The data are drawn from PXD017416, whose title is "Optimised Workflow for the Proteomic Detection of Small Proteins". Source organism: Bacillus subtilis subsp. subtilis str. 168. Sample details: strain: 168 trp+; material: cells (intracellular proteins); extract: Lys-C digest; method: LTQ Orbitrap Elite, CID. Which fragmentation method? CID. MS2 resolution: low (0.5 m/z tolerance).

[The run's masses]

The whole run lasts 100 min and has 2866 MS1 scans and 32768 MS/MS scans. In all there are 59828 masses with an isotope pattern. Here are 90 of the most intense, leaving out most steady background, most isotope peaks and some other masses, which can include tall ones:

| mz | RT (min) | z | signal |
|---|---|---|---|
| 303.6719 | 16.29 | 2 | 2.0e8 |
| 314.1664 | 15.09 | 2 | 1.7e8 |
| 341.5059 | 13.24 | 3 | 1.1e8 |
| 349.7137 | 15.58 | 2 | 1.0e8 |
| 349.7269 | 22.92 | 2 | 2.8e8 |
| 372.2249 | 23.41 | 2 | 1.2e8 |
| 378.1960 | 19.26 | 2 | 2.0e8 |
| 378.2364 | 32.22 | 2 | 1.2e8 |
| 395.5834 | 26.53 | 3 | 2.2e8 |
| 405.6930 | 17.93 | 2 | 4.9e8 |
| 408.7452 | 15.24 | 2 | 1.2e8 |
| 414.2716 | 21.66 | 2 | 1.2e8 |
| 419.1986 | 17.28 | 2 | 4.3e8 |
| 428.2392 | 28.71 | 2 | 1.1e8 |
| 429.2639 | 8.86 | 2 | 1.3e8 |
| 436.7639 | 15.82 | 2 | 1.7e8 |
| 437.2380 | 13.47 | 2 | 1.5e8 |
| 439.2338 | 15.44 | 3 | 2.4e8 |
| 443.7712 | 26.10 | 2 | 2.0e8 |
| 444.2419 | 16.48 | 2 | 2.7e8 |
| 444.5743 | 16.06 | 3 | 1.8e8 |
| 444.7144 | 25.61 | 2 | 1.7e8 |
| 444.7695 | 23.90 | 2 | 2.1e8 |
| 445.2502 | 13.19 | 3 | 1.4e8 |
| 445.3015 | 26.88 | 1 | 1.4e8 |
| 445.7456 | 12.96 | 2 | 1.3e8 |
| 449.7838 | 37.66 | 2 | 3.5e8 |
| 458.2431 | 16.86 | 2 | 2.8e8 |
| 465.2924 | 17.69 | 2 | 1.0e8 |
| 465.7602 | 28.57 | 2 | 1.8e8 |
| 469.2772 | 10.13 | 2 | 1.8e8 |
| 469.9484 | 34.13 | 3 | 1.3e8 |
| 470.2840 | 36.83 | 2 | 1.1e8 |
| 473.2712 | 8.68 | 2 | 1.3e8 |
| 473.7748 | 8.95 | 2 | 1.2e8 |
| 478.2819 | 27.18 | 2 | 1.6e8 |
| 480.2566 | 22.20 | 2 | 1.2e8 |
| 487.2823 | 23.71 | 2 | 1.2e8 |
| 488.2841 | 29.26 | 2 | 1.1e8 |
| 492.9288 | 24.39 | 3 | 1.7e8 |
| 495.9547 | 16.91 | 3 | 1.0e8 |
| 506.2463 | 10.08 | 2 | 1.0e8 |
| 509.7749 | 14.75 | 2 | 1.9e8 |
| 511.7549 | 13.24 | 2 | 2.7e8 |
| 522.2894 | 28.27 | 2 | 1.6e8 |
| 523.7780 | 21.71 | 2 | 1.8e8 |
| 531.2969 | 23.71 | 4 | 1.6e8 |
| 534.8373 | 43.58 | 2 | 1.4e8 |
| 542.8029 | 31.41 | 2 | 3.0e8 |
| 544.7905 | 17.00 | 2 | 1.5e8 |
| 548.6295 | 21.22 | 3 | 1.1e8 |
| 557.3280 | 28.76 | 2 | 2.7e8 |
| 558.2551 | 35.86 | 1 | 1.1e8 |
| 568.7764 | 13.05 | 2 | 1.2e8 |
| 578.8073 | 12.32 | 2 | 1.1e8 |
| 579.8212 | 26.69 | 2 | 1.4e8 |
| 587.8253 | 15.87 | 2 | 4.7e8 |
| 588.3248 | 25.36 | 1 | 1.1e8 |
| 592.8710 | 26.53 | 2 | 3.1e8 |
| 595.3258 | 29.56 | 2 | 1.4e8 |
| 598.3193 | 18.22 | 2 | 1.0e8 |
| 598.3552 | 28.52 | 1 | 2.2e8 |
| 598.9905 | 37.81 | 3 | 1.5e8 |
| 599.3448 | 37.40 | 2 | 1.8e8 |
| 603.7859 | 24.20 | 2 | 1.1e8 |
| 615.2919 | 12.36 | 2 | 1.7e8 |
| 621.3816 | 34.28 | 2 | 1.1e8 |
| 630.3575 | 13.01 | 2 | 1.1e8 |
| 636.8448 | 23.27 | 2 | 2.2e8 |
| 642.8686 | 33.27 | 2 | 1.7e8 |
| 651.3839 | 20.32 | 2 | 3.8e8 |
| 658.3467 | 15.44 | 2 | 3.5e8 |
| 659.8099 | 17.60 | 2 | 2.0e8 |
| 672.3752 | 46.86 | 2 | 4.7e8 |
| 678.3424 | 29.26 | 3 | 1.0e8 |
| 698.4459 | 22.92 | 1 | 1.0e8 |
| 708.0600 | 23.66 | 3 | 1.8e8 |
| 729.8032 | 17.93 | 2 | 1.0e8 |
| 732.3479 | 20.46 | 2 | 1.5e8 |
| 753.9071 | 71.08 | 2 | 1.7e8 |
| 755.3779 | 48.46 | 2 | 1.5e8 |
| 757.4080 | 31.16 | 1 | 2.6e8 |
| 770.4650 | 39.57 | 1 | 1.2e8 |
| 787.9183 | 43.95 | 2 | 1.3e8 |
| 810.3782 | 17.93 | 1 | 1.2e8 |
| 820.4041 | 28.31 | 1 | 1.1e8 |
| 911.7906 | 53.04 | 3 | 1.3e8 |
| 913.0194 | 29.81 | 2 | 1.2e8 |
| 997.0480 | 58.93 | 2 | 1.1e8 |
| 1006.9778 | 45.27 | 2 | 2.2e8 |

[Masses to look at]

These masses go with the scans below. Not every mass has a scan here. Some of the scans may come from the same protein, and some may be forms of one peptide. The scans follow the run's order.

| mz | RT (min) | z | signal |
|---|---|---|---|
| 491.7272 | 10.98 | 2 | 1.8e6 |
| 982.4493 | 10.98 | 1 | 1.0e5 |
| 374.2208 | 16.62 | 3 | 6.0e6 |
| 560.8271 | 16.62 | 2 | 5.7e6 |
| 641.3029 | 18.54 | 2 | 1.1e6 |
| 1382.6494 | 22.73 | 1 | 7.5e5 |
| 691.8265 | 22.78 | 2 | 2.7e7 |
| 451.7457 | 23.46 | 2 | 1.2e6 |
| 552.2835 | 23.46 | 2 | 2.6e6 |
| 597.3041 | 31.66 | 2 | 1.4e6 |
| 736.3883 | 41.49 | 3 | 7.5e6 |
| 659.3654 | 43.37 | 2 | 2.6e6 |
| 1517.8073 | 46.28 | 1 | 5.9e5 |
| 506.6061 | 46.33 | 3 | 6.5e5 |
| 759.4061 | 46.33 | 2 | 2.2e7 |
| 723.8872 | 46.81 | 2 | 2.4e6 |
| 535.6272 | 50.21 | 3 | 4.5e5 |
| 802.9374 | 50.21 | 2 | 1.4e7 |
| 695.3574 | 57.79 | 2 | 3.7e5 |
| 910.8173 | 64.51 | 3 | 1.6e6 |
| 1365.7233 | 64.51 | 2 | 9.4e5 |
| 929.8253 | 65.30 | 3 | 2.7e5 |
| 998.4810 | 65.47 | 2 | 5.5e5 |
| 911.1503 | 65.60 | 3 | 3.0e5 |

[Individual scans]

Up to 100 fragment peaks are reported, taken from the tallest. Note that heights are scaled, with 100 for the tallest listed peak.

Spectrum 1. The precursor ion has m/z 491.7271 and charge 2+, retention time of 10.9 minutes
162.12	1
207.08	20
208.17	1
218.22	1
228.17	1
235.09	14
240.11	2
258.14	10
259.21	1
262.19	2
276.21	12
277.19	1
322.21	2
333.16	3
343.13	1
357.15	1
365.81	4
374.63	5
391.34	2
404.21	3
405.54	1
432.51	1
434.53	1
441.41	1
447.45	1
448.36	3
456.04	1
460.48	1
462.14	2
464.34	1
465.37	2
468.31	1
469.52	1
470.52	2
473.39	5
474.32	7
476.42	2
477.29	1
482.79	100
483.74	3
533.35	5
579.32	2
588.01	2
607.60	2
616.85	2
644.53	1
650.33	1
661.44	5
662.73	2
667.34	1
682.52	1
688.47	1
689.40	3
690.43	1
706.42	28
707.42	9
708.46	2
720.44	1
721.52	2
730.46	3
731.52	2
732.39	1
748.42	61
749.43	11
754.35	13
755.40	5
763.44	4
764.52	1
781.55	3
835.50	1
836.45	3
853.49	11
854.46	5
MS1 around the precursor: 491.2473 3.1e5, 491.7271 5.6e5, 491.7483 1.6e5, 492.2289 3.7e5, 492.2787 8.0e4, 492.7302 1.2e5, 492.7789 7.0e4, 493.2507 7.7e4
Top hit: SFSQEAADK
Est. probability: 99%
Assignments: {"a2": 207.08, "b2": 235.09, "y5-H2O 2+": 258.14, "y2": 262.19, "y3": 333.16, "y4": 404.21, "y8 2+": 448.36, "precursor-H2O 2+": 482.79, "y5": 533.35, "y6": 661.44, "y7-H2O": 730.46, "y7": 748.42, "y7 iso1": 749.43, "b8": 836.45}

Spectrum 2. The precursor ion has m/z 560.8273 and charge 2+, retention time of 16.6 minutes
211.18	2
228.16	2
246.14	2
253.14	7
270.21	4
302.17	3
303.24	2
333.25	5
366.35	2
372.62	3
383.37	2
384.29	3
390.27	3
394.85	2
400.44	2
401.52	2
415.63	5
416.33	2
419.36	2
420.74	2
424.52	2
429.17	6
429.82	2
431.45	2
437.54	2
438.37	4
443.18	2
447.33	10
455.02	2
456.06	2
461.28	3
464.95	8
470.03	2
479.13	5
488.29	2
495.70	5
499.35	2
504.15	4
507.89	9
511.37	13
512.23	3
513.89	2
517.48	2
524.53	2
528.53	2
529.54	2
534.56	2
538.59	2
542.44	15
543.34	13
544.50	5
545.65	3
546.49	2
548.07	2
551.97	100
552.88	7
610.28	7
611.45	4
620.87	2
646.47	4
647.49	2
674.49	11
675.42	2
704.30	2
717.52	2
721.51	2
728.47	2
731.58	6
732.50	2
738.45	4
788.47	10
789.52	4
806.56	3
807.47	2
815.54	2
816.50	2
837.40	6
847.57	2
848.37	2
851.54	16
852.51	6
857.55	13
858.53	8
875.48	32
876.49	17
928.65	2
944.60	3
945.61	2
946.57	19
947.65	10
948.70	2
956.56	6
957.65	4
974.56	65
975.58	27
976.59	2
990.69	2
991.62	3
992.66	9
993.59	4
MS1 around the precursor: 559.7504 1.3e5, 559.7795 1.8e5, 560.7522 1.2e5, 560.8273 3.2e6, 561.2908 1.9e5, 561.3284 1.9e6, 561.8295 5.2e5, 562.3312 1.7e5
Top hit: LRIQYGGSVK
Est. probability: 99%
Assignments: {"y2-H2O": 228.16, "y2": 246.14, "b2-NH3": 253.14, "b2": 270.21, "y3": 333.25, "b3": 383.37, "y4": 390.27, "y5": 447.33, "b4": 511.37, "b4 iso1": 512.23, "precursor-H2O 2+": 551.97, "y6": 610.28, "y6 iso1": 611.45, "a5": 646.47, "b5": 674.49, "b5 iso1": 675.42, "b6": 731.58, "b6 iso1": 732.50, "y7": 738.45, "b7": 788.47, "b7 iso1": 789.52, "y8": 851.54, "y8 iso1": 852.51, "b8-H2O": 857.55, "b8": 875.48, "b8 iso1": 876.49, "a9": 946.57, "b9-H2O": 956.56, "b9": 974.56, "b9 iso1": 975.58}

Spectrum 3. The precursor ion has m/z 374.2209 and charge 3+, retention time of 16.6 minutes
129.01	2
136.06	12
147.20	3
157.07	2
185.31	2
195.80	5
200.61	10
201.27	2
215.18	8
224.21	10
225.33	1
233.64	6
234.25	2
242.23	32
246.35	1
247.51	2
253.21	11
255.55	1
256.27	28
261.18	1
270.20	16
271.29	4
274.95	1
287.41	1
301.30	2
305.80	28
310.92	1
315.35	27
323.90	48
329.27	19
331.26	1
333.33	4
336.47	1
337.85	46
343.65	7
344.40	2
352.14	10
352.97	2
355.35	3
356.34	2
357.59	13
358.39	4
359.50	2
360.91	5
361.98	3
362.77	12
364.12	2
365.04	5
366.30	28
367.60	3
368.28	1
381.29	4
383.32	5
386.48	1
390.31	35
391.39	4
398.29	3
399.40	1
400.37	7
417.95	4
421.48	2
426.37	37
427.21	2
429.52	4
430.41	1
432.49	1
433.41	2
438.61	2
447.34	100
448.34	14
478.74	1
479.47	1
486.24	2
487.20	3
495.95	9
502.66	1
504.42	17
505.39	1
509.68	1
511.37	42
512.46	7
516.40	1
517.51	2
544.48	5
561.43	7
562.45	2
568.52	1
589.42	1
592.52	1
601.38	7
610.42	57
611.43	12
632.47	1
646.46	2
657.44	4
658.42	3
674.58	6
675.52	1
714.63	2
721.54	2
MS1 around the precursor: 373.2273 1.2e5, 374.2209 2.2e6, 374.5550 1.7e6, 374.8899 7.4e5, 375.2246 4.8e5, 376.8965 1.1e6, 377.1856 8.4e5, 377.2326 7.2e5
Same neutral mass as scan 2, in a different charge state and at about the same time. Recurring here: that scan's b2, b3, b4, b5, y3, y4, y5 and y6.
Top hit: LRIQYGGSVK
Est. probability: 99%
Assignments: {"imm(Y)": 136.06, "y1": 147.20, "y5 2+": 224.21, "a2": 242.23, "b2-NH3": 253.21, "b4 2+": 256.27, "b2": 270.20, "y6 2+": 305.80, "y3-H2O": 315.35, "y3": 333.33, "b5 2+": 337.85, "a3": 355.35, "b6 2+ or b3-NH3": 366.30, "b3": 383.32, "y4": 390.31, "y4 iso1": 391.39, "y8 2+": 426.37, "y5": 447.34, "y5 iso1": 448.34, "y9 2+": 504.42, "b4": 511.37, "b4 iso1": 512.46, "y6": 610.42, "y6 iso1": 611.43, "b5-NH3": 657.44, "b5-NH3 iso1": 658.42, "b5": 674.58, "b5 iso1": 675.52}

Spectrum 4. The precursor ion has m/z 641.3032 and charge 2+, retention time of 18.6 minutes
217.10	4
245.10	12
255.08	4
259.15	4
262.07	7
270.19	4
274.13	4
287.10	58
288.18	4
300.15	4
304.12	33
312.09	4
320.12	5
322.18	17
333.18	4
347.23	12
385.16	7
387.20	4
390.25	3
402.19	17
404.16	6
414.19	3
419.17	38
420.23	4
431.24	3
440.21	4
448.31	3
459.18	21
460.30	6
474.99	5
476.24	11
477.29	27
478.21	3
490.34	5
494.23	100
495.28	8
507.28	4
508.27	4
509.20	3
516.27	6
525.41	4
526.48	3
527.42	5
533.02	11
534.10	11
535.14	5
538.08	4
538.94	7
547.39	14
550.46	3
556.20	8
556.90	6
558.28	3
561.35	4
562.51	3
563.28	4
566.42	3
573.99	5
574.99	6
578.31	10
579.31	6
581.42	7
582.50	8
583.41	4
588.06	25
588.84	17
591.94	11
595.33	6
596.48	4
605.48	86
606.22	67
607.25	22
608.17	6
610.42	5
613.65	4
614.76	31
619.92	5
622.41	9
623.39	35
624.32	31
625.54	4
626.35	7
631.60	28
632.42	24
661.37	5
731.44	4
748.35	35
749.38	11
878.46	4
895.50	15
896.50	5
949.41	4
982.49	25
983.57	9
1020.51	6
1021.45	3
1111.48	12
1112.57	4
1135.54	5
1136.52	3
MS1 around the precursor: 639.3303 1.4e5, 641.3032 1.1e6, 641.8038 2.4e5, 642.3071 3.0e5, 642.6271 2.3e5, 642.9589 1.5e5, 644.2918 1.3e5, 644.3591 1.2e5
Against scan 1, the neutral mass is about 299.15 Da heavier. Shared peaks include that scan's y2, y3, y4, y6 and y7. Shifted by that mass: that scan's b2 to 534.10 (b5 here), b8 to 1135.54 (b11 here).
Top hit: VAESFSQEAADK
Est. probability: 99%
Assignments: {"y2-NH3": 245.10, "y2": 262.07, "b3": 300.15, "y6-H2O 2+": 322.18, "y3": 333.18, "y4": 404.16, "b5": 534.10, "y10-H2O 2+": 547.39, "y10 2+": 556.20, "y11 2+": 591.94, "y6": 661.37, "y7": 748.35, "y8": 895.50, "y8 iso1": 896.50, "b9": 949.41, "y9": 982.49, "y9 iso1": 983.57, "b10": 1020.51, "b10 iso1": 1021.45, "y10": 1111.48, "y10 iso1": 1112.57, "b11": 1135.54, "b11 iso1": 1136.52}

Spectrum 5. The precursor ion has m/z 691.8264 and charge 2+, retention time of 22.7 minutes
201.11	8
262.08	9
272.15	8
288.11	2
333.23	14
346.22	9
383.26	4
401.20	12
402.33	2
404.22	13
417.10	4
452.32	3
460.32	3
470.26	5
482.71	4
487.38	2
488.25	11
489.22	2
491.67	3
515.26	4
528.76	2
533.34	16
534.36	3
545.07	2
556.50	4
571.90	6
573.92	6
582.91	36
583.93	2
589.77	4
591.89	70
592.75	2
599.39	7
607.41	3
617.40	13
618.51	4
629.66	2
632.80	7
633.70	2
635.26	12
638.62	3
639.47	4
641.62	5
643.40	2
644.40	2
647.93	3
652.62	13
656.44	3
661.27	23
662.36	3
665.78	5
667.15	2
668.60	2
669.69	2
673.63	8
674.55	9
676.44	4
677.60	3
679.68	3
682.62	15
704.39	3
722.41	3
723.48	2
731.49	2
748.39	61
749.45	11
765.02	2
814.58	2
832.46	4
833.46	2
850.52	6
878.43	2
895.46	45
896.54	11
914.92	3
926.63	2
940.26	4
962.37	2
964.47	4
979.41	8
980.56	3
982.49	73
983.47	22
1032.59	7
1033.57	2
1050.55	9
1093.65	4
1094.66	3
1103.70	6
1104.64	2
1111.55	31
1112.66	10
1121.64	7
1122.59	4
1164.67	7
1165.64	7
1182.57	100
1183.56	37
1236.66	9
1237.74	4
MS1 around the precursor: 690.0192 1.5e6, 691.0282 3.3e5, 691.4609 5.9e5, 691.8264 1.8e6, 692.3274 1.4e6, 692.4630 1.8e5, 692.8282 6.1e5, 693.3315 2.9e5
Relative to scan 4, this peptide measures about 101.05 Da heavier. Shared peaks include scan 4's y3, y4, y6, y7, y8, y9, y10 and y11 2+. Moved by the same mass: that scan's b3 to 401.20 (b4 here), b5 to 635.26 (b6 here), b9 to 1050.55 (b10 here), b10 to 1121.64 (b11 here), b11 to 1236.66 (b12 here).
Top hit: TVAESFSQEAADK
Est. probability: 99%
Assignments: {"b2": 201.11, "y2": 262.08, "b3": 272.15, "y3": 333.23, "b4-H2O": 383.26, "b4": 401.20, "b4 iso1": 402.33, "y4": 404.22, "a5": 460.32, "b5-H2O": 470.26, "b5": 488.25, "b5 iso1": 489.22, "y5-H2O": 515.26, "y5": 533.34, "y5 iso1": 534.36, "y11-H2O 2+": 582.91, "y11 2+": 591.89, "b6-H2O": 617.40, "b6-H2O iso1": 618.51, "b6": 635.26, "y6-H2O": 643.40, "y6-NH3": 644.40, "y6": 661.27, "y6 iso1": 662.36, "precursor-H2O 2+": 682.62, "b7-H2O": 704.39, "b7": 722.41, "y7": 748.39, "y7 iso1": 749.45, "b8-H2O": 832.46, "b8": 850.52, "y8-NH3": 878.43, "y8": 895.46, "y8 iso1": 896.54, "b9-NH3": 962.37, "y9-H2O": 964.47, "b9": 979.41, "b9 iso1": 980.56, "y9": 982.49, "y9 iso1": 983.47, "b10-H2O": 1032.59, "b10": 1050.55, "y10": 1111.55, "y10 iso1": 1112.66, "b11": 1121.64, "b11 iso1": 1122.59, "y11": 1182.57, "y11 iso1": 1183.56, "b12": 1236.66, "b12 iso1": 1237.74}

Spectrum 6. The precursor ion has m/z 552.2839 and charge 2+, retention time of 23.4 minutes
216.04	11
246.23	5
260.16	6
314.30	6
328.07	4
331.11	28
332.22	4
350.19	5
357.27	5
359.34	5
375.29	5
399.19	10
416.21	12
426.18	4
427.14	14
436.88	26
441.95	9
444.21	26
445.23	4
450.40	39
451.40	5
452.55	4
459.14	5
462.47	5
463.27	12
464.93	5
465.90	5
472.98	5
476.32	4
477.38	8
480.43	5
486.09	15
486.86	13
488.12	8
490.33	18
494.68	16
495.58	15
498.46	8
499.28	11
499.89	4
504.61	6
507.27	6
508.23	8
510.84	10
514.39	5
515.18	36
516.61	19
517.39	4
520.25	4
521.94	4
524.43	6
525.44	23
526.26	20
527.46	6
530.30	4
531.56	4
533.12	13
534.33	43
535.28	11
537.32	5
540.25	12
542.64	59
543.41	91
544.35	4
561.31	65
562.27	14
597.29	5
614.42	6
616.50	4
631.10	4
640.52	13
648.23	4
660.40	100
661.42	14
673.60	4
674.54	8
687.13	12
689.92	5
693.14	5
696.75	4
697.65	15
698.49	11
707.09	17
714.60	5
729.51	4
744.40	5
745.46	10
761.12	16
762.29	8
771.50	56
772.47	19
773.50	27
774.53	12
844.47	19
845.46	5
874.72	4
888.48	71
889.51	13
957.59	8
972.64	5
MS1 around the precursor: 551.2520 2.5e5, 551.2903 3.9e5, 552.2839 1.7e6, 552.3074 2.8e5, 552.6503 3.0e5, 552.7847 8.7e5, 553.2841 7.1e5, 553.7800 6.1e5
Top hit: TNDLVADQ(+0.98)VK
Est. probability: 98%
Assignments: {"b2": 216.04, "y2": 246.23, "b3": 331.11, "y3-H2O": 357.27, "y3": 375.29, "a4": 416.21, "b4-H2O": 426.18, "b4-NH3": 427.14, "b4": 444.21, "b4 iso1": 445.23, "y4": 490.33, "precursor-H2O 2+": 543.41, "y5": 561.31, "y5 iso1": 562.27, "b6-NH3": 597.29, "b6": 614.42, "y6": 660.40, "y6 iso1": 661.42, "b7": 729.51, "y7": 773.50, "y7 iso1": 774.53, "y8": 888.48, "y8 iso1": 889.51, "b9": 957.59}

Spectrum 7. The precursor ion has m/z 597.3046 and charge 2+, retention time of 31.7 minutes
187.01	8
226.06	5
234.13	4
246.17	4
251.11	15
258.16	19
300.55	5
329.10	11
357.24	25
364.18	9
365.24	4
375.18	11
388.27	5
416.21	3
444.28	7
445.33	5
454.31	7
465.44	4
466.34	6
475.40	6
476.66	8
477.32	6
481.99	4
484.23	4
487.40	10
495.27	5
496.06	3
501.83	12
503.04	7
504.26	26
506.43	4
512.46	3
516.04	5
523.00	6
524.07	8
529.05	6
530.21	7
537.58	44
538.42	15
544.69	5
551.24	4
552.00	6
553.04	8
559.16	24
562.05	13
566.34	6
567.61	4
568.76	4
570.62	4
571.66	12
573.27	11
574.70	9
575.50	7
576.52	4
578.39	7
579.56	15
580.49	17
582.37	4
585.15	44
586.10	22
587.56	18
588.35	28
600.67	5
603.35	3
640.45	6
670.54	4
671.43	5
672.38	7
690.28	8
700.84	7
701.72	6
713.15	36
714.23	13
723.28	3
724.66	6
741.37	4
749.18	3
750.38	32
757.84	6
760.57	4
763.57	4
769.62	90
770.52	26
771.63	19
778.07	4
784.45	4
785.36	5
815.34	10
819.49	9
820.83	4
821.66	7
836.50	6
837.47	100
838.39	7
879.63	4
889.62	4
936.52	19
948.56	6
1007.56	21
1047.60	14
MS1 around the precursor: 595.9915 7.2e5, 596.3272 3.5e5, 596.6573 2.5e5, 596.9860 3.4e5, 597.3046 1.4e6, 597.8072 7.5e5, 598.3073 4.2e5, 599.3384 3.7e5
Top hit: GEAVSFVEEVK
Est. probability: 99%
Assignments: {"b2": 187.01, "y2": 246.17, "b3": 258.16, "b4": 357.24, "y3": 375.18, "b5": 444.28, "y4": 504.26, "b6-H2O": 573.27, "precursor-H2O 2+": 588.35, "y5": 603.35, "b7-H2O": 672.38, "b7": 690.28, "y6": 750.38, "b8 or y7-H2O": 819.49, "y7": 837.47, "y7 iso1": 838.39, "y8": 936.52, "b9": 948.56, "y9": 1007.56, "b10": 1047.60}

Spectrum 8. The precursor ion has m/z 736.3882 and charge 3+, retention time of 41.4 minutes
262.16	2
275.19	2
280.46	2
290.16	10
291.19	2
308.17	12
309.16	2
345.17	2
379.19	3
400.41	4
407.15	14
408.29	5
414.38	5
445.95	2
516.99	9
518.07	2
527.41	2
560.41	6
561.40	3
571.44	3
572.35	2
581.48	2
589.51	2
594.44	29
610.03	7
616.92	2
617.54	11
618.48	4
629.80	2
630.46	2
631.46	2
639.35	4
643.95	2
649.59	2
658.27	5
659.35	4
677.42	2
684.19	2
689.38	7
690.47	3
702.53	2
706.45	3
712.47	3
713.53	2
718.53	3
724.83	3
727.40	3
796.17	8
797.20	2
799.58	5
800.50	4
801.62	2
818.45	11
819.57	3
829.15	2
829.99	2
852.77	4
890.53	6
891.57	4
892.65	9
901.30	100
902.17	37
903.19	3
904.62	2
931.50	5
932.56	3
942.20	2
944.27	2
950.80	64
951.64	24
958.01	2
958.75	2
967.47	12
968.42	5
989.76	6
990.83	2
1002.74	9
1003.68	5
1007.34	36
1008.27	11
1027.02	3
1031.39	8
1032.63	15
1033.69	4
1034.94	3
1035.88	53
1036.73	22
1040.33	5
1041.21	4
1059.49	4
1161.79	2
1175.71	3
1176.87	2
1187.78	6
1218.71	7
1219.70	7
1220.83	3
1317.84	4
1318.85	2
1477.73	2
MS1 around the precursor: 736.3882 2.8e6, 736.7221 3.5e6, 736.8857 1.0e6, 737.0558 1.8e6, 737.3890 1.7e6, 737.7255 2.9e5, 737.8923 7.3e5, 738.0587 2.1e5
Top hit: HGIVPIIC(+57.02)VGETLEEREAGK
Est. probability: 99%
Assignments: {"y3": 275.19, "b3-H2O": 290.16, "b3": 308.17, "b4 or y11 3+": 407.15, "y9 2+": 516.99, "y5": 560.41, "y5 iso1": 561.40, "y11 2+": 610.03, "b6": 617.54, "b6 iso1": 618.48, "y6": 689.38, "y6 iso1": 690.47, "a7": 702.53, "b7-H2O": 712.47, "y14 2+": 796.17, "y7": 818.45, "y7 iso1": 819.57, "b8": 890.53, "b8 iso1": 891.57, "y16 2+": 901.30, "y8": 931.50, "y8 iso1": 932.56, "y17 2+": 950.80, "b17 2+": 967.47, "b18 2+": 1002.74, "y18 2+": 1007.34, "b19 2+": 1031.39, "y9": 1032.63, "y9 iso1": 1033.69, "y19 2+": 1035.88, "b11": 1175.71, "b11 iso1": 1176.87, "y11": 1218.71, "y11 iso1": 1219.70, "y12": 1317.84, "y12 iso1": 1318.85, "y13": 1477.73}

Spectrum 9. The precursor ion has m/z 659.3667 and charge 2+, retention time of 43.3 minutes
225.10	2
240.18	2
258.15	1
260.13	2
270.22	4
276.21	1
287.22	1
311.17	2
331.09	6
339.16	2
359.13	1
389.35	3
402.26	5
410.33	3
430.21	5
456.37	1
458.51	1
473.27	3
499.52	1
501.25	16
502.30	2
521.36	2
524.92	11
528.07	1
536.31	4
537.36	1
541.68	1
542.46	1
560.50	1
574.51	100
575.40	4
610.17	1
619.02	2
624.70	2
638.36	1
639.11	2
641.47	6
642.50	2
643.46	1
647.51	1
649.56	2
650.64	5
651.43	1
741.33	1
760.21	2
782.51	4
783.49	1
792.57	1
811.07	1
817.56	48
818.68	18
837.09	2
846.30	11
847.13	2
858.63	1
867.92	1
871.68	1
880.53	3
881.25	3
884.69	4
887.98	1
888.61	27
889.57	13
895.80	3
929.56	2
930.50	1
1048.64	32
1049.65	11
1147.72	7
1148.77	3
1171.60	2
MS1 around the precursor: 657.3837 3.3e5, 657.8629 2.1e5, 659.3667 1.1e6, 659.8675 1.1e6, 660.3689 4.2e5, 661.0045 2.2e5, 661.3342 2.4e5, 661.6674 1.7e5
Top hit: AVVC(+57.02)APALFLEK
Est. probability: 99%
Assignments: {"b3": 270.22, "y3": 389.35, "a4": 402.26, "b4": 430.21, "a5": 473.27, "b5": 501.25, "b5 iso1": 502.30, "y9 2+": 524.92, "y4": 536.31, "y4 iso1": 537.36, "y10 2+": 574.51, "a7": 641.47, "precursor-H2O 2+": 650.64, "b8": 782.51, "b8 iso1": 783.49, "y7": 817.56, "y7 iso1": 818.68, "y8": 888.61, "y8 iso1": 889.57, "y9": 1048.64, "y9 iso1": 1049.65, "y10": 1147.72, "y10 iso1": 1148.77, "b11": 1171.60}

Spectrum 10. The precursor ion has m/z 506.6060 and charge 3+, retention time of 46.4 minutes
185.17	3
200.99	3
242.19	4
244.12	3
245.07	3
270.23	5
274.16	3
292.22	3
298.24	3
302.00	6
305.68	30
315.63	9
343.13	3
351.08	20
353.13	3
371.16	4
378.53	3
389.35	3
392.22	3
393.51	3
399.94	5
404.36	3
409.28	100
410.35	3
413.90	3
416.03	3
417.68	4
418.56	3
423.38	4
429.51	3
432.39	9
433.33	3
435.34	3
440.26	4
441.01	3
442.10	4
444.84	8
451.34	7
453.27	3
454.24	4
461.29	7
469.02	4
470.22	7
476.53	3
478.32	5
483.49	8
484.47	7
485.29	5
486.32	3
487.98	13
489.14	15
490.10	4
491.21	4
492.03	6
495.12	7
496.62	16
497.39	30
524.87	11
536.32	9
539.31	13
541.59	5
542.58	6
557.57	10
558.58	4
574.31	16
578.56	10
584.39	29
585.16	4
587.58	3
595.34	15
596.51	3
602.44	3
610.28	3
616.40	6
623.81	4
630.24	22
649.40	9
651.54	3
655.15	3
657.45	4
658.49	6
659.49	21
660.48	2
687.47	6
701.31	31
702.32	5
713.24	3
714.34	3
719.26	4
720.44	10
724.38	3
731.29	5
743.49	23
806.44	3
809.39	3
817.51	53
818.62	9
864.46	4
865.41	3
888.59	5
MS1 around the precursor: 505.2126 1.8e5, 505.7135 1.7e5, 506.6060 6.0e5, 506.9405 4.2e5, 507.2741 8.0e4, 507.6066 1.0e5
Against scan 9, the neutral mass is about 200.08 Da heavier. Recurring here: scan 9's y4, y7, y8, y9 2+ and y10 2+. Moved by the same mass: that scan's b3 to 470.22 (b5 here), b4 to 630.24 (b6 here), b5 to 701.31 (b7 here).
Top hit: AEAVVC(+57.02)APALFLEK
Est. probability: 99%
Assignments: {"a3": 244.12, "b6 2+": 315.63, "b7 2+": 351.08, "b4": 371.16, "y7 2+": 409.28, "b5": 470.22, "y9 2+": 524.87, "y4": 536.32, "y10 2+": 574.31, "b6": 630.24, "y5": 649.40, "y12 2+": 659.49, "b7": 701.31, "b7 iso1": 702.32, "y6": 720.44, "y7": 817.51, "y7 iso1": 818.62, "y8": 888.59}

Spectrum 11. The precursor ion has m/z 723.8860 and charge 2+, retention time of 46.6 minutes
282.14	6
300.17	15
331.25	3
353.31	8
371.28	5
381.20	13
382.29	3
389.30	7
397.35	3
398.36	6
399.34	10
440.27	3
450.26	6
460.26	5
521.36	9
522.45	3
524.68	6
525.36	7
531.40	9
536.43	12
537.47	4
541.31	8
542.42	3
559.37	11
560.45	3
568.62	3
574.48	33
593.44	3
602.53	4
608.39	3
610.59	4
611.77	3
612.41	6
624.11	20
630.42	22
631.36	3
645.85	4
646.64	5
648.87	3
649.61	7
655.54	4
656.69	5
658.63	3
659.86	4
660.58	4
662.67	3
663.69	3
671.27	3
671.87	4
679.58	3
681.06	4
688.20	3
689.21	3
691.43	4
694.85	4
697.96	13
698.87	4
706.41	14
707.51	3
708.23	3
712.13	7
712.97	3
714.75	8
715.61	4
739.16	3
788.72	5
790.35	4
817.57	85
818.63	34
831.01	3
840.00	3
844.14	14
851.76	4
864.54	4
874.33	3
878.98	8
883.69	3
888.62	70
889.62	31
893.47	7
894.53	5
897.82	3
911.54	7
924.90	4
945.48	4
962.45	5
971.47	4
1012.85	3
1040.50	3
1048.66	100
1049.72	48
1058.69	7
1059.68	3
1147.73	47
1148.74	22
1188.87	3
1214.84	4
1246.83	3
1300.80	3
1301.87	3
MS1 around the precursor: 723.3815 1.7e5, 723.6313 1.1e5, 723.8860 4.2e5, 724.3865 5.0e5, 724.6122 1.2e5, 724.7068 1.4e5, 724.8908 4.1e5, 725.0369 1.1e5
Against scan 10, the neutral mass is about 71.04 Da lighter. The peaks in common include scan 10's y4, y5, y7, y8 and y10 2+. Shifted by that mass, divided by the ion's charge: that scan's b4 to 300.17 (b3 here), b5 to 399.34 (b4 here), b6 to 559.37 (b5 here), b7 to 630.42 (b6 here), y12 2+ to 624.11 (y11 2+ here).
Top hit: EAVVC(+57.02)APALFLEK
Est. probability: 99%
Assignments: {"b3": 300.17, "b4-H2O": 381.20, "b4-H2O iso1": 382.29, "y3": 389.30, "b4": 399.34, "a5": 531.40, "y4": 536.43, "y4 iso1": 537.47, "b5-H2O": 541.31, "b5-H2O iso1": 542.42, "b5": 559.37, "b5 iso1": 560.45, "y10 2+": 574.48, "b6-H2O": 612.41, "y11 2+": 624.11, "b6": 630.42, "b6 iso1": 631.36, "y5": 649.61, "y7": 817.57, "y7 iso1": 818.63, "y8": 888.62, "y8 iso1": 889.62, "b9-H2O": 893.47, "b9-H2O iso1": 894.53, "b9": 911.54, "y9": 1048.66, "y9 iso1": 1049.72, "b10": 1058.69, "b10 iso1": 1059.68, "y10": 1147.73, "y10 iso1": 1148.74, "y11": 1246.83}

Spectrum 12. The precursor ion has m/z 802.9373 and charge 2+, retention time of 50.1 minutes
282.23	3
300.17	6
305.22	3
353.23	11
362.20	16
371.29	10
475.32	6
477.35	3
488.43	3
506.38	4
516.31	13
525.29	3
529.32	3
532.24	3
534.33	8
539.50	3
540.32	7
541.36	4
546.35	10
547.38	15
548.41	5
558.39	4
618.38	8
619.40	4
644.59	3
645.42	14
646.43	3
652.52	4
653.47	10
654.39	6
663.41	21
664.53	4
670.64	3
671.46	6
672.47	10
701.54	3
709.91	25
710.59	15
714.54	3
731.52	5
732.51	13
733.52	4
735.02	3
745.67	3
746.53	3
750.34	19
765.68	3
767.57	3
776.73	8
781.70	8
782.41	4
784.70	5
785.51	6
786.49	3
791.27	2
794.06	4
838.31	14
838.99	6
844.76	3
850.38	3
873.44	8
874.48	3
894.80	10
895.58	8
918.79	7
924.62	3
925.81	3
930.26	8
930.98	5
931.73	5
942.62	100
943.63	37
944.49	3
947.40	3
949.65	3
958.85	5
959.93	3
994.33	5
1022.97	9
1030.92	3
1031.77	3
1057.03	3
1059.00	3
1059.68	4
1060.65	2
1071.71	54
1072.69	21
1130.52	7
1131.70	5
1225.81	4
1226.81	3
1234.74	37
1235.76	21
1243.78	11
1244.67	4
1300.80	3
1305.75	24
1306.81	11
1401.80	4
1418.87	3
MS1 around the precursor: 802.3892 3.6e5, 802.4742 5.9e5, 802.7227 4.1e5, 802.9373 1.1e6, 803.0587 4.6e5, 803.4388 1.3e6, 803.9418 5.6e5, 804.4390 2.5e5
Top hit: SVIAYEPIWAIGTGK
Est. probability: 99%
Assignments: {"b3-H2O": 282.23, "b3": 300.17, "y3": 305.22, "b4-H2O": 353.23, "y4": 362.20, "b4": 371.29, "y5": 475.32, "a5": 506.38, "b5-H2O": 516.31, "b5": 534.33, "y6": 546.35, "b6-H2O": 645.42, "y12 2+": 653.47, "b6": 663.41, "b6 iso1": 664.53, "y13 2+": 709.91, "y7-H2O": 714.54, "y7": 732.51, "y7 iso1": 733.52, "b8": 873.44, "b8 iso1": 874.48, "y9-H2O": 924.62, "y9": 942.62, "y9 iso1": 943.63, "b9": 1059.68, "b9 iso1": 1060.65, "y10": 1071.71, "y10 iso1": 1072.69, "b11-H2O": 1225.81, "b11-H2O iso1": 1226.81, "y11": 1234.74, "y11 iso1": 1235.76, "b11": 1243.78, "b11 iso1": 1244.67, "b12": 1300.80, "y12": 1305.75, "y12 iso1": 1306.81, "y13": 1418.87}

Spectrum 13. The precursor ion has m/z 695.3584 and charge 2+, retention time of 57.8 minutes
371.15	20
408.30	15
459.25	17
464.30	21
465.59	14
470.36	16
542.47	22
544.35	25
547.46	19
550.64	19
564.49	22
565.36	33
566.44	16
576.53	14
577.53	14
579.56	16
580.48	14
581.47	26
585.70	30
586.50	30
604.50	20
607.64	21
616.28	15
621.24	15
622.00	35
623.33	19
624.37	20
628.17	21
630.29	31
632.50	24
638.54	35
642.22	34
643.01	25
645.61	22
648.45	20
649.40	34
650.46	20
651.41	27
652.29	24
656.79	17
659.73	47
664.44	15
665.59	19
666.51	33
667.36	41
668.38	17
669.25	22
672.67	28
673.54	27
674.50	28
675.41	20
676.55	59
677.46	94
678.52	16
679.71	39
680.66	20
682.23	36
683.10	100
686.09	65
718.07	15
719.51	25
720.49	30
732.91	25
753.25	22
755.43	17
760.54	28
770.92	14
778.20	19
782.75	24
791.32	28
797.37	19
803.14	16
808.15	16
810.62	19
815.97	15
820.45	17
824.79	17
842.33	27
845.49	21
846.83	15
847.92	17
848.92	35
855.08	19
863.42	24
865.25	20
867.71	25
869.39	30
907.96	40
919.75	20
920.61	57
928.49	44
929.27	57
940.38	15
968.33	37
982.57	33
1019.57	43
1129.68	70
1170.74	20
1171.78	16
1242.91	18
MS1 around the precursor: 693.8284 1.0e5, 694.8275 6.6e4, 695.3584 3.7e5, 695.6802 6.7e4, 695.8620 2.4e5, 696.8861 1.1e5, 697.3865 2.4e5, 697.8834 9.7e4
Against scan 10, this peptide measures about 128.09 Da lighter. The peaks in common include scan 10's b4, b5 and b6. Moved by the same mass: that scan's y4 to 408.30 (y3 here), y8 to 760.54 (y7 here).
Top hit: AEAVVC(+57.02)APALFLE
Est. probability: 99%
Assignments: {"b4": 371.15, "y3": 408.30, "b5": 470.36, "b6": 630.29, "precursor-H2O 2+": 686.09, "y7": 760.54, "b9": 869.39, "y8": 920.61, "b10": 982.57, "y9": 1019.57, "b11": 1129.68}

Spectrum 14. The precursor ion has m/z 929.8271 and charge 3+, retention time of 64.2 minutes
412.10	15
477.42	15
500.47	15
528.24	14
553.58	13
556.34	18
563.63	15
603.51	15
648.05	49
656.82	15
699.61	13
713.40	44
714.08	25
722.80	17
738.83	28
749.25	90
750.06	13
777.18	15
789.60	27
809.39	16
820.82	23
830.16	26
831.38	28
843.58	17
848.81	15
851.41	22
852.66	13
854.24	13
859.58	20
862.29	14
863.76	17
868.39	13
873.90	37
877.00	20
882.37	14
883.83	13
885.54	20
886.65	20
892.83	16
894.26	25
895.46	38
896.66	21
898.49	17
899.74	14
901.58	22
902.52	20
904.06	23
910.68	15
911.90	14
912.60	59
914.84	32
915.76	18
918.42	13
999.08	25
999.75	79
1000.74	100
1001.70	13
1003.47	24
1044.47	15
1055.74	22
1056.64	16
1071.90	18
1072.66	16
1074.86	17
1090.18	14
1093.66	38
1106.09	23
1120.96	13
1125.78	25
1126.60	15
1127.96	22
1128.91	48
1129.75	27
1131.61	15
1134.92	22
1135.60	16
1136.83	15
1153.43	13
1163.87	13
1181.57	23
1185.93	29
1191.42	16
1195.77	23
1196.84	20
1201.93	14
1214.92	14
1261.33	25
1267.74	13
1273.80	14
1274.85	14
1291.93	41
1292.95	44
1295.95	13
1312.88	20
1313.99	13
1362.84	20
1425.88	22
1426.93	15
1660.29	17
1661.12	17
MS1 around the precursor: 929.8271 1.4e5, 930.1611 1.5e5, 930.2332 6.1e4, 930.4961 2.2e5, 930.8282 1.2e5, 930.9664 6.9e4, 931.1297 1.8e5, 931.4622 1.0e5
Top hit: no confident match

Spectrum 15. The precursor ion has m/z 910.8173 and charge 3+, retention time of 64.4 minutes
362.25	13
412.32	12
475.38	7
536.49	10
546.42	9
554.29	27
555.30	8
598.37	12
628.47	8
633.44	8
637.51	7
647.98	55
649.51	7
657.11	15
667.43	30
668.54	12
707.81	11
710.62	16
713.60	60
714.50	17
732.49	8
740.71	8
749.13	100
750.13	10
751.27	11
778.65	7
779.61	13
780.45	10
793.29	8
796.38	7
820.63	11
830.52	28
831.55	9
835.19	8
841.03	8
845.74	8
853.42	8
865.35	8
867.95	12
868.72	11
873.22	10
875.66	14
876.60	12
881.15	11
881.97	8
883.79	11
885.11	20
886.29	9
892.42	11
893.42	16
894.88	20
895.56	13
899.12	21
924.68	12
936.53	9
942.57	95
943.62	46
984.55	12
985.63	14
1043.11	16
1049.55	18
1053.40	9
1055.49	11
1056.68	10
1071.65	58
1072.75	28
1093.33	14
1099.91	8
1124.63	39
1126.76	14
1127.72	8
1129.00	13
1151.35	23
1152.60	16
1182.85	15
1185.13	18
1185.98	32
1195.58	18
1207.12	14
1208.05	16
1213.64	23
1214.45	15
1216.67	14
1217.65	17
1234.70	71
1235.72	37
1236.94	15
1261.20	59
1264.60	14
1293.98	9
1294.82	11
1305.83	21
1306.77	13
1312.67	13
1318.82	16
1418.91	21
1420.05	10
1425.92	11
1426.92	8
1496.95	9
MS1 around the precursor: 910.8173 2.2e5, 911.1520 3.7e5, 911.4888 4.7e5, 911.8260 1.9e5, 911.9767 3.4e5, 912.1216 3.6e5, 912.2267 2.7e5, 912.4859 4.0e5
Against scan 12, the neutral mass is about 1125.57 Da heavier. Shared peaks include scan 12's y5, y6, y7, y9, y10, y11, y12 and y13.
Top hit: GLAGLSEEQVAASVIAYEPIWAIGTGK
Est. probability: 99%
Assignments: {"y4": 362.25, "b5": 412.32, "y5": 475.38, "y10 2+": 536.49, "y6": 546.42, "b13-H2O 2+": 598.37, "b7": 628.47, "b14-H2O 2+": 647.98, "b14 2+": 657.11, "b15 2+": 713.60, "y7": 732.49, "b16 2+": 749.13, "b17 2+": 830.52, "y9": 942.57, "b10": 984.55, "b11": 1055.49, "y10": 1071.65, "y10 iso1": 1072.75, "b21 2+": 1093.33, "b23 2+": 1185.13, "b13 or b24 2+": 1213.64, "y23 2+ or y11-H2O": 1216.67, "y11-NH3": 1217.65, "y11": 1234.70, "y11 iso1": 1235.72, "y12": 1305.83, "y12 iso1": 1306.77, "b14": 1312.67, "y13": 1418.91, "y13 iso1": 1420.05}

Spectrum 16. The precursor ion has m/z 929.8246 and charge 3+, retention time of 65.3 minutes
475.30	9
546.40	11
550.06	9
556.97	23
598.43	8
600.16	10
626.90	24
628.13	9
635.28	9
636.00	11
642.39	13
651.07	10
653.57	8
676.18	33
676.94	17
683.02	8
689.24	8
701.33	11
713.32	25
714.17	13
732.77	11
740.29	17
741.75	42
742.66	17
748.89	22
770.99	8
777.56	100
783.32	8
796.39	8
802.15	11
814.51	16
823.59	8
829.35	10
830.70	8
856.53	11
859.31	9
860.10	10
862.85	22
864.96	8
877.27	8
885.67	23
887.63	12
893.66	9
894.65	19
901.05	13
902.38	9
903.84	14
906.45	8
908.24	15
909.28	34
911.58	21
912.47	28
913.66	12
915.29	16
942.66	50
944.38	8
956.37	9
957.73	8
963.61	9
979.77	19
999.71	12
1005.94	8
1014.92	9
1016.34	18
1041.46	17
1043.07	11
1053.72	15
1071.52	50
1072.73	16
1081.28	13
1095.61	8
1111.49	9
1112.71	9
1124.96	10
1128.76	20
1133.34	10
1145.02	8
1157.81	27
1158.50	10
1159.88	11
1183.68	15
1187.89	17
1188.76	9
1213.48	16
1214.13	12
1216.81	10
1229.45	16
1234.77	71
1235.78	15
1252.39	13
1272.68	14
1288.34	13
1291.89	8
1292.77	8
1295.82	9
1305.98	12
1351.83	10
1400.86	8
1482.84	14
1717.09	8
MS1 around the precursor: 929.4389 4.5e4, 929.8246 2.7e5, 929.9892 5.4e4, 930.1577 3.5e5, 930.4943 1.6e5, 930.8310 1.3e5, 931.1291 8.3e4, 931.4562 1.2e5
Against scan 15, this peptide measures about 57.02 Da heavier. Shared peaks include scan 15's y5, y6, y9, y10, y11 and y12. Shifted by that mass, divided by the ion's charge: that scan's b10 to 1041.46, b15 2+ to 741.75, b16 2+ to 777.56, b17 2+ to 859.31.
Top hit: GLAGLSEE(+57.02)QVAASVIAYEPIWAIGTGK
Est. probability: 50%
Alternative assignments: GLAGLSE(+57.02)EQVAASVIAYEPIWAIGTGK, probability 20%
The doubt is over which residue is modified.
Assignments for the leading candidate: {"y5": 475.30, "y6": 546.40, "b13 2+": 636.00, "y12 2+": 653.57, "b15 2+": 741.75, "b16 2+": 777.56, "b8-H2O": 796.39, "b8": 814.51, "b17 2+": 859.31, "y17-H2O 2+": 864.96, "y9": 942.66, "b10": 1041.46, "y10-H2O": 1053.72, "y10": 1071.52, "b11-NH3": 1095.61, "y21 2+": 1145.02, "b12": 1183.68, "y11": 1234.77, "y11 iso1": 1235.78, "y12": 1305.98, "y13-H2O": 1400.86, "b15": 1482.84, "b17": 1717.09}

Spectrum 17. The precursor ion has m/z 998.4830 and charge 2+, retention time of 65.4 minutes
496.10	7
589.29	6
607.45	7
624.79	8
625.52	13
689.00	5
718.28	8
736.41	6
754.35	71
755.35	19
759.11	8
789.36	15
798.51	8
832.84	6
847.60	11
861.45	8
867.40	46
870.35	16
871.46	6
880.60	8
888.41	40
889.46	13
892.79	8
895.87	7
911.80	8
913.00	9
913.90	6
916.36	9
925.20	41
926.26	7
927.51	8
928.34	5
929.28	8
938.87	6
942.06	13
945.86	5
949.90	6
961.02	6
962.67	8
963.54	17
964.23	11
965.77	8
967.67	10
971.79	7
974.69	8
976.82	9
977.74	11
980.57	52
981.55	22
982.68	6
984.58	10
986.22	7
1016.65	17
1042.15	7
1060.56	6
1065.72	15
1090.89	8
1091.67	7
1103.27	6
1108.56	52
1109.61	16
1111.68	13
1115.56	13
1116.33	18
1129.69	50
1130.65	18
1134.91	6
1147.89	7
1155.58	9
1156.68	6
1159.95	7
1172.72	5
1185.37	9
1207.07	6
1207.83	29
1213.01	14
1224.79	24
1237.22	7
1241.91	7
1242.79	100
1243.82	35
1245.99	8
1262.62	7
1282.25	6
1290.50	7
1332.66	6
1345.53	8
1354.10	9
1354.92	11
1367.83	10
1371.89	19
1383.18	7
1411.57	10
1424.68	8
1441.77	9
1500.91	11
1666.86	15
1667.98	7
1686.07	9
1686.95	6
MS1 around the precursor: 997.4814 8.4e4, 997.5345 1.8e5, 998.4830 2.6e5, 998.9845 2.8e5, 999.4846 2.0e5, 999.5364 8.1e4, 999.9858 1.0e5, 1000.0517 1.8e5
Top hit: SLEPQSFVQLLEEGQYE
Est. probability: 99%
Assignments: {"y6-H2O": 736.41, "y6": 754.35, "y6 iso1": 755.35, "b7": 789.36, "y7": 867.40, "b8": 888.41, "b8 iso1": 889.46, "y8-NH3": 963.54, "y8": 980.57, "y8 iso1": 981.55, "b9": 1016.65, "y9": 1108.56, "y9 iso1": 1109.61, "b10-H2O": 1111.68, "b10": 1129.69, "b10 iso1": 1130.65, "b11-H2O": 1224.79, "b11": 1242.79, "b11 iso1": 1243.82, "b12": 1371.89, "y12-NH3": 1424.68, "y12": 1441.77, "b13": 1500.91, "y14": 1666.86}

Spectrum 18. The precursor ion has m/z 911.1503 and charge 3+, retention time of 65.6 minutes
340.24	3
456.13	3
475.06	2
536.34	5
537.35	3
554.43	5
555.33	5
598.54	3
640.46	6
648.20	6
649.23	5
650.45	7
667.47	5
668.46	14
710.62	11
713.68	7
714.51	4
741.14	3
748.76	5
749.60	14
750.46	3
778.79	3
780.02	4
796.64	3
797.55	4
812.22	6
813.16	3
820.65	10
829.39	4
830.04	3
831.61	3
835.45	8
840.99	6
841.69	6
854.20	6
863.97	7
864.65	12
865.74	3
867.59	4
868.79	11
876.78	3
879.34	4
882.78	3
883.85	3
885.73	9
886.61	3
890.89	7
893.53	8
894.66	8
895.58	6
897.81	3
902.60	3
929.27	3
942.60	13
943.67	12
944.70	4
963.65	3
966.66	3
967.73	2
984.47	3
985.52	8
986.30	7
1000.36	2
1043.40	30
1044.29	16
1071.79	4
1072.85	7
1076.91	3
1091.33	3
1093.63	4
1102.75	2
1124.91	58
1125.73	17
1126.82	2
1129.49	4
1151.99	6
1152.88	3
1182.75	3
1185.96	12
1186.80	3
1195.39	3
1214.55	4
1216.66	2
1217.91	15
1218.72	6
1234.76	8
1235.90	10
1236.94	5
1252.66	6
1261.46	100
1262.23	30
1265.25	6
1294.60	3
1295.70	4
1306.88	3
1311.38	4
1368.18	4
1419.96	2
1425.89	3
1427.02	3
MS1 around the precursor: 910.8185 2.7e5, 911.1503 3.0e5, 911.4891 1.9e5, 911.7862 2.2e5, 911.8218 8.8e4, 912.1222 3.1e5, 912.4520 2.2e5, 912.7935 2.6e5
Top hit: GLAGLSEEQVAASVIAYEPIWAIGTGK as its M+1 isotope
Est. probability: 65%
Assignments: {"b9": 885.73, "b9 iso1": 886.61, "y9": 942.60, "b10": 984.47, "y20-H2O 2+": 1043.40, "y10": 1071.79, "y11": 1234.76, "b15": 1425.89, "b15 iso1": 1427.02}

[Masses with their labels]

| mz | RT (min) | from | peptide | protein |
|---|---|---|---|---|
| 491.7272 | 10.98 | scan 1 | SFSQEAADK | tpiA |
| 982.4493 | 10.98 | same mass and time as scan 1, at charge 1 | SFSQEAADK | tpiA |
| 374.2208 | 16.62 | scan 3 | LRIQYGGSVK | tpiA |
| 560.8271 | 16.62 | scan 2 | LRIQYGGSVK | tpiA |
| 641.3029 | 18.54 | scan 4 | VAESFSQEAADK | tpiA |
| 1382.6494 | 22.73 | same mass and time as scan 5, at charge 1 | TVAESFSQEAADK | tpiA |
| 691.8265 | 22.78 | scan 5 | TVAESFSQEAADK | tpiA |
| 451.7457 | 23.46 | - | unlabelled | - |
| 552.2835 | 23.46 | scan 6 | TNDLVADQ(+0.98)VK | tpiA |
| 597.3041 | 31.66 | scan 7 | GEAVSFVEEVK | tpiA |
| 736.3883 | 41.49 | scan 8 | HGIVPIIC(+57.02)VGETLEEREAGK | tpiA |
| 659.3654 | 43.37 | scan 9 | AVVC(+57.02)APALFLEK | tpiA |
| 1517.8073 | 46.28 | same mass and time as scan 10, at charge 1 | AEAVVC(+57.02)APALFLEK | tpiA |
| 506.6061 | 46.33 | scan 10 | AEAVVC(+57.02)APALFLEK | tpiA |
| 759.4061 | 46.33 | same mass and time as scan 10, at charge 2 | AEAVVC(+57.02)APALFLEK | tpiA |
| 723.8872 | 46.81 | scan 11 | EAVVC(+57.02)APALFLEK | tpiA |
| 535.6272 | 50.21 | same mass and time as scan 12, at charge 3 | SVIAYEPIWAIGTGK | tpiA |
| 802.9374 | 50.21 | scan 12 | SVIAYEPIWAIGTGK | tpiA |
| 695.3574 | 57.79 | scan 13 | AEAVVC(+57.02)APALFLE | tpiA |
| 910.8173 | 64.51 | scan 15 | GLAGLSEEQVAASVIAYEPIWAIGTGK | tpiA |
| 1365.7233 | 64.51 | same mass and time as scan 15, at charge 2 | GLAGLSEEQVAASVIAYEPIWAIGTGK | tpiA |
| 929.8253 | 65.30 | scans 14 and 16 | GLAGLSEE(+57.02)QVAASVIAYEPIWAIGTGK (uncertain) | tpiA, if the peptide is right |
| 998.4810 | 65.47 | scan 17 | SLEPQSFVQLLEEGQYE | tpiA |
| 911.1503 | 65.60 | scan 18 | GLAGLSEEQVAASVIAYEPIWAIGTGK as its M+1 isotope (uncertain) | tpiA, if the peptide is right |

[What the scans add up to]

- Scans 1, 2, 3, 4, 5, 6, 7, 8, 9, 10, 11, 12, 13, 15 and 17: 14 peptides of Triosephosphate isomerase (tpiA, P27876). These scans cover residues 17-27, 36-49, 119-148, 150-176, 193-215 and 237-253 of its 253 residues. Scans 16 and 18 may belong here too.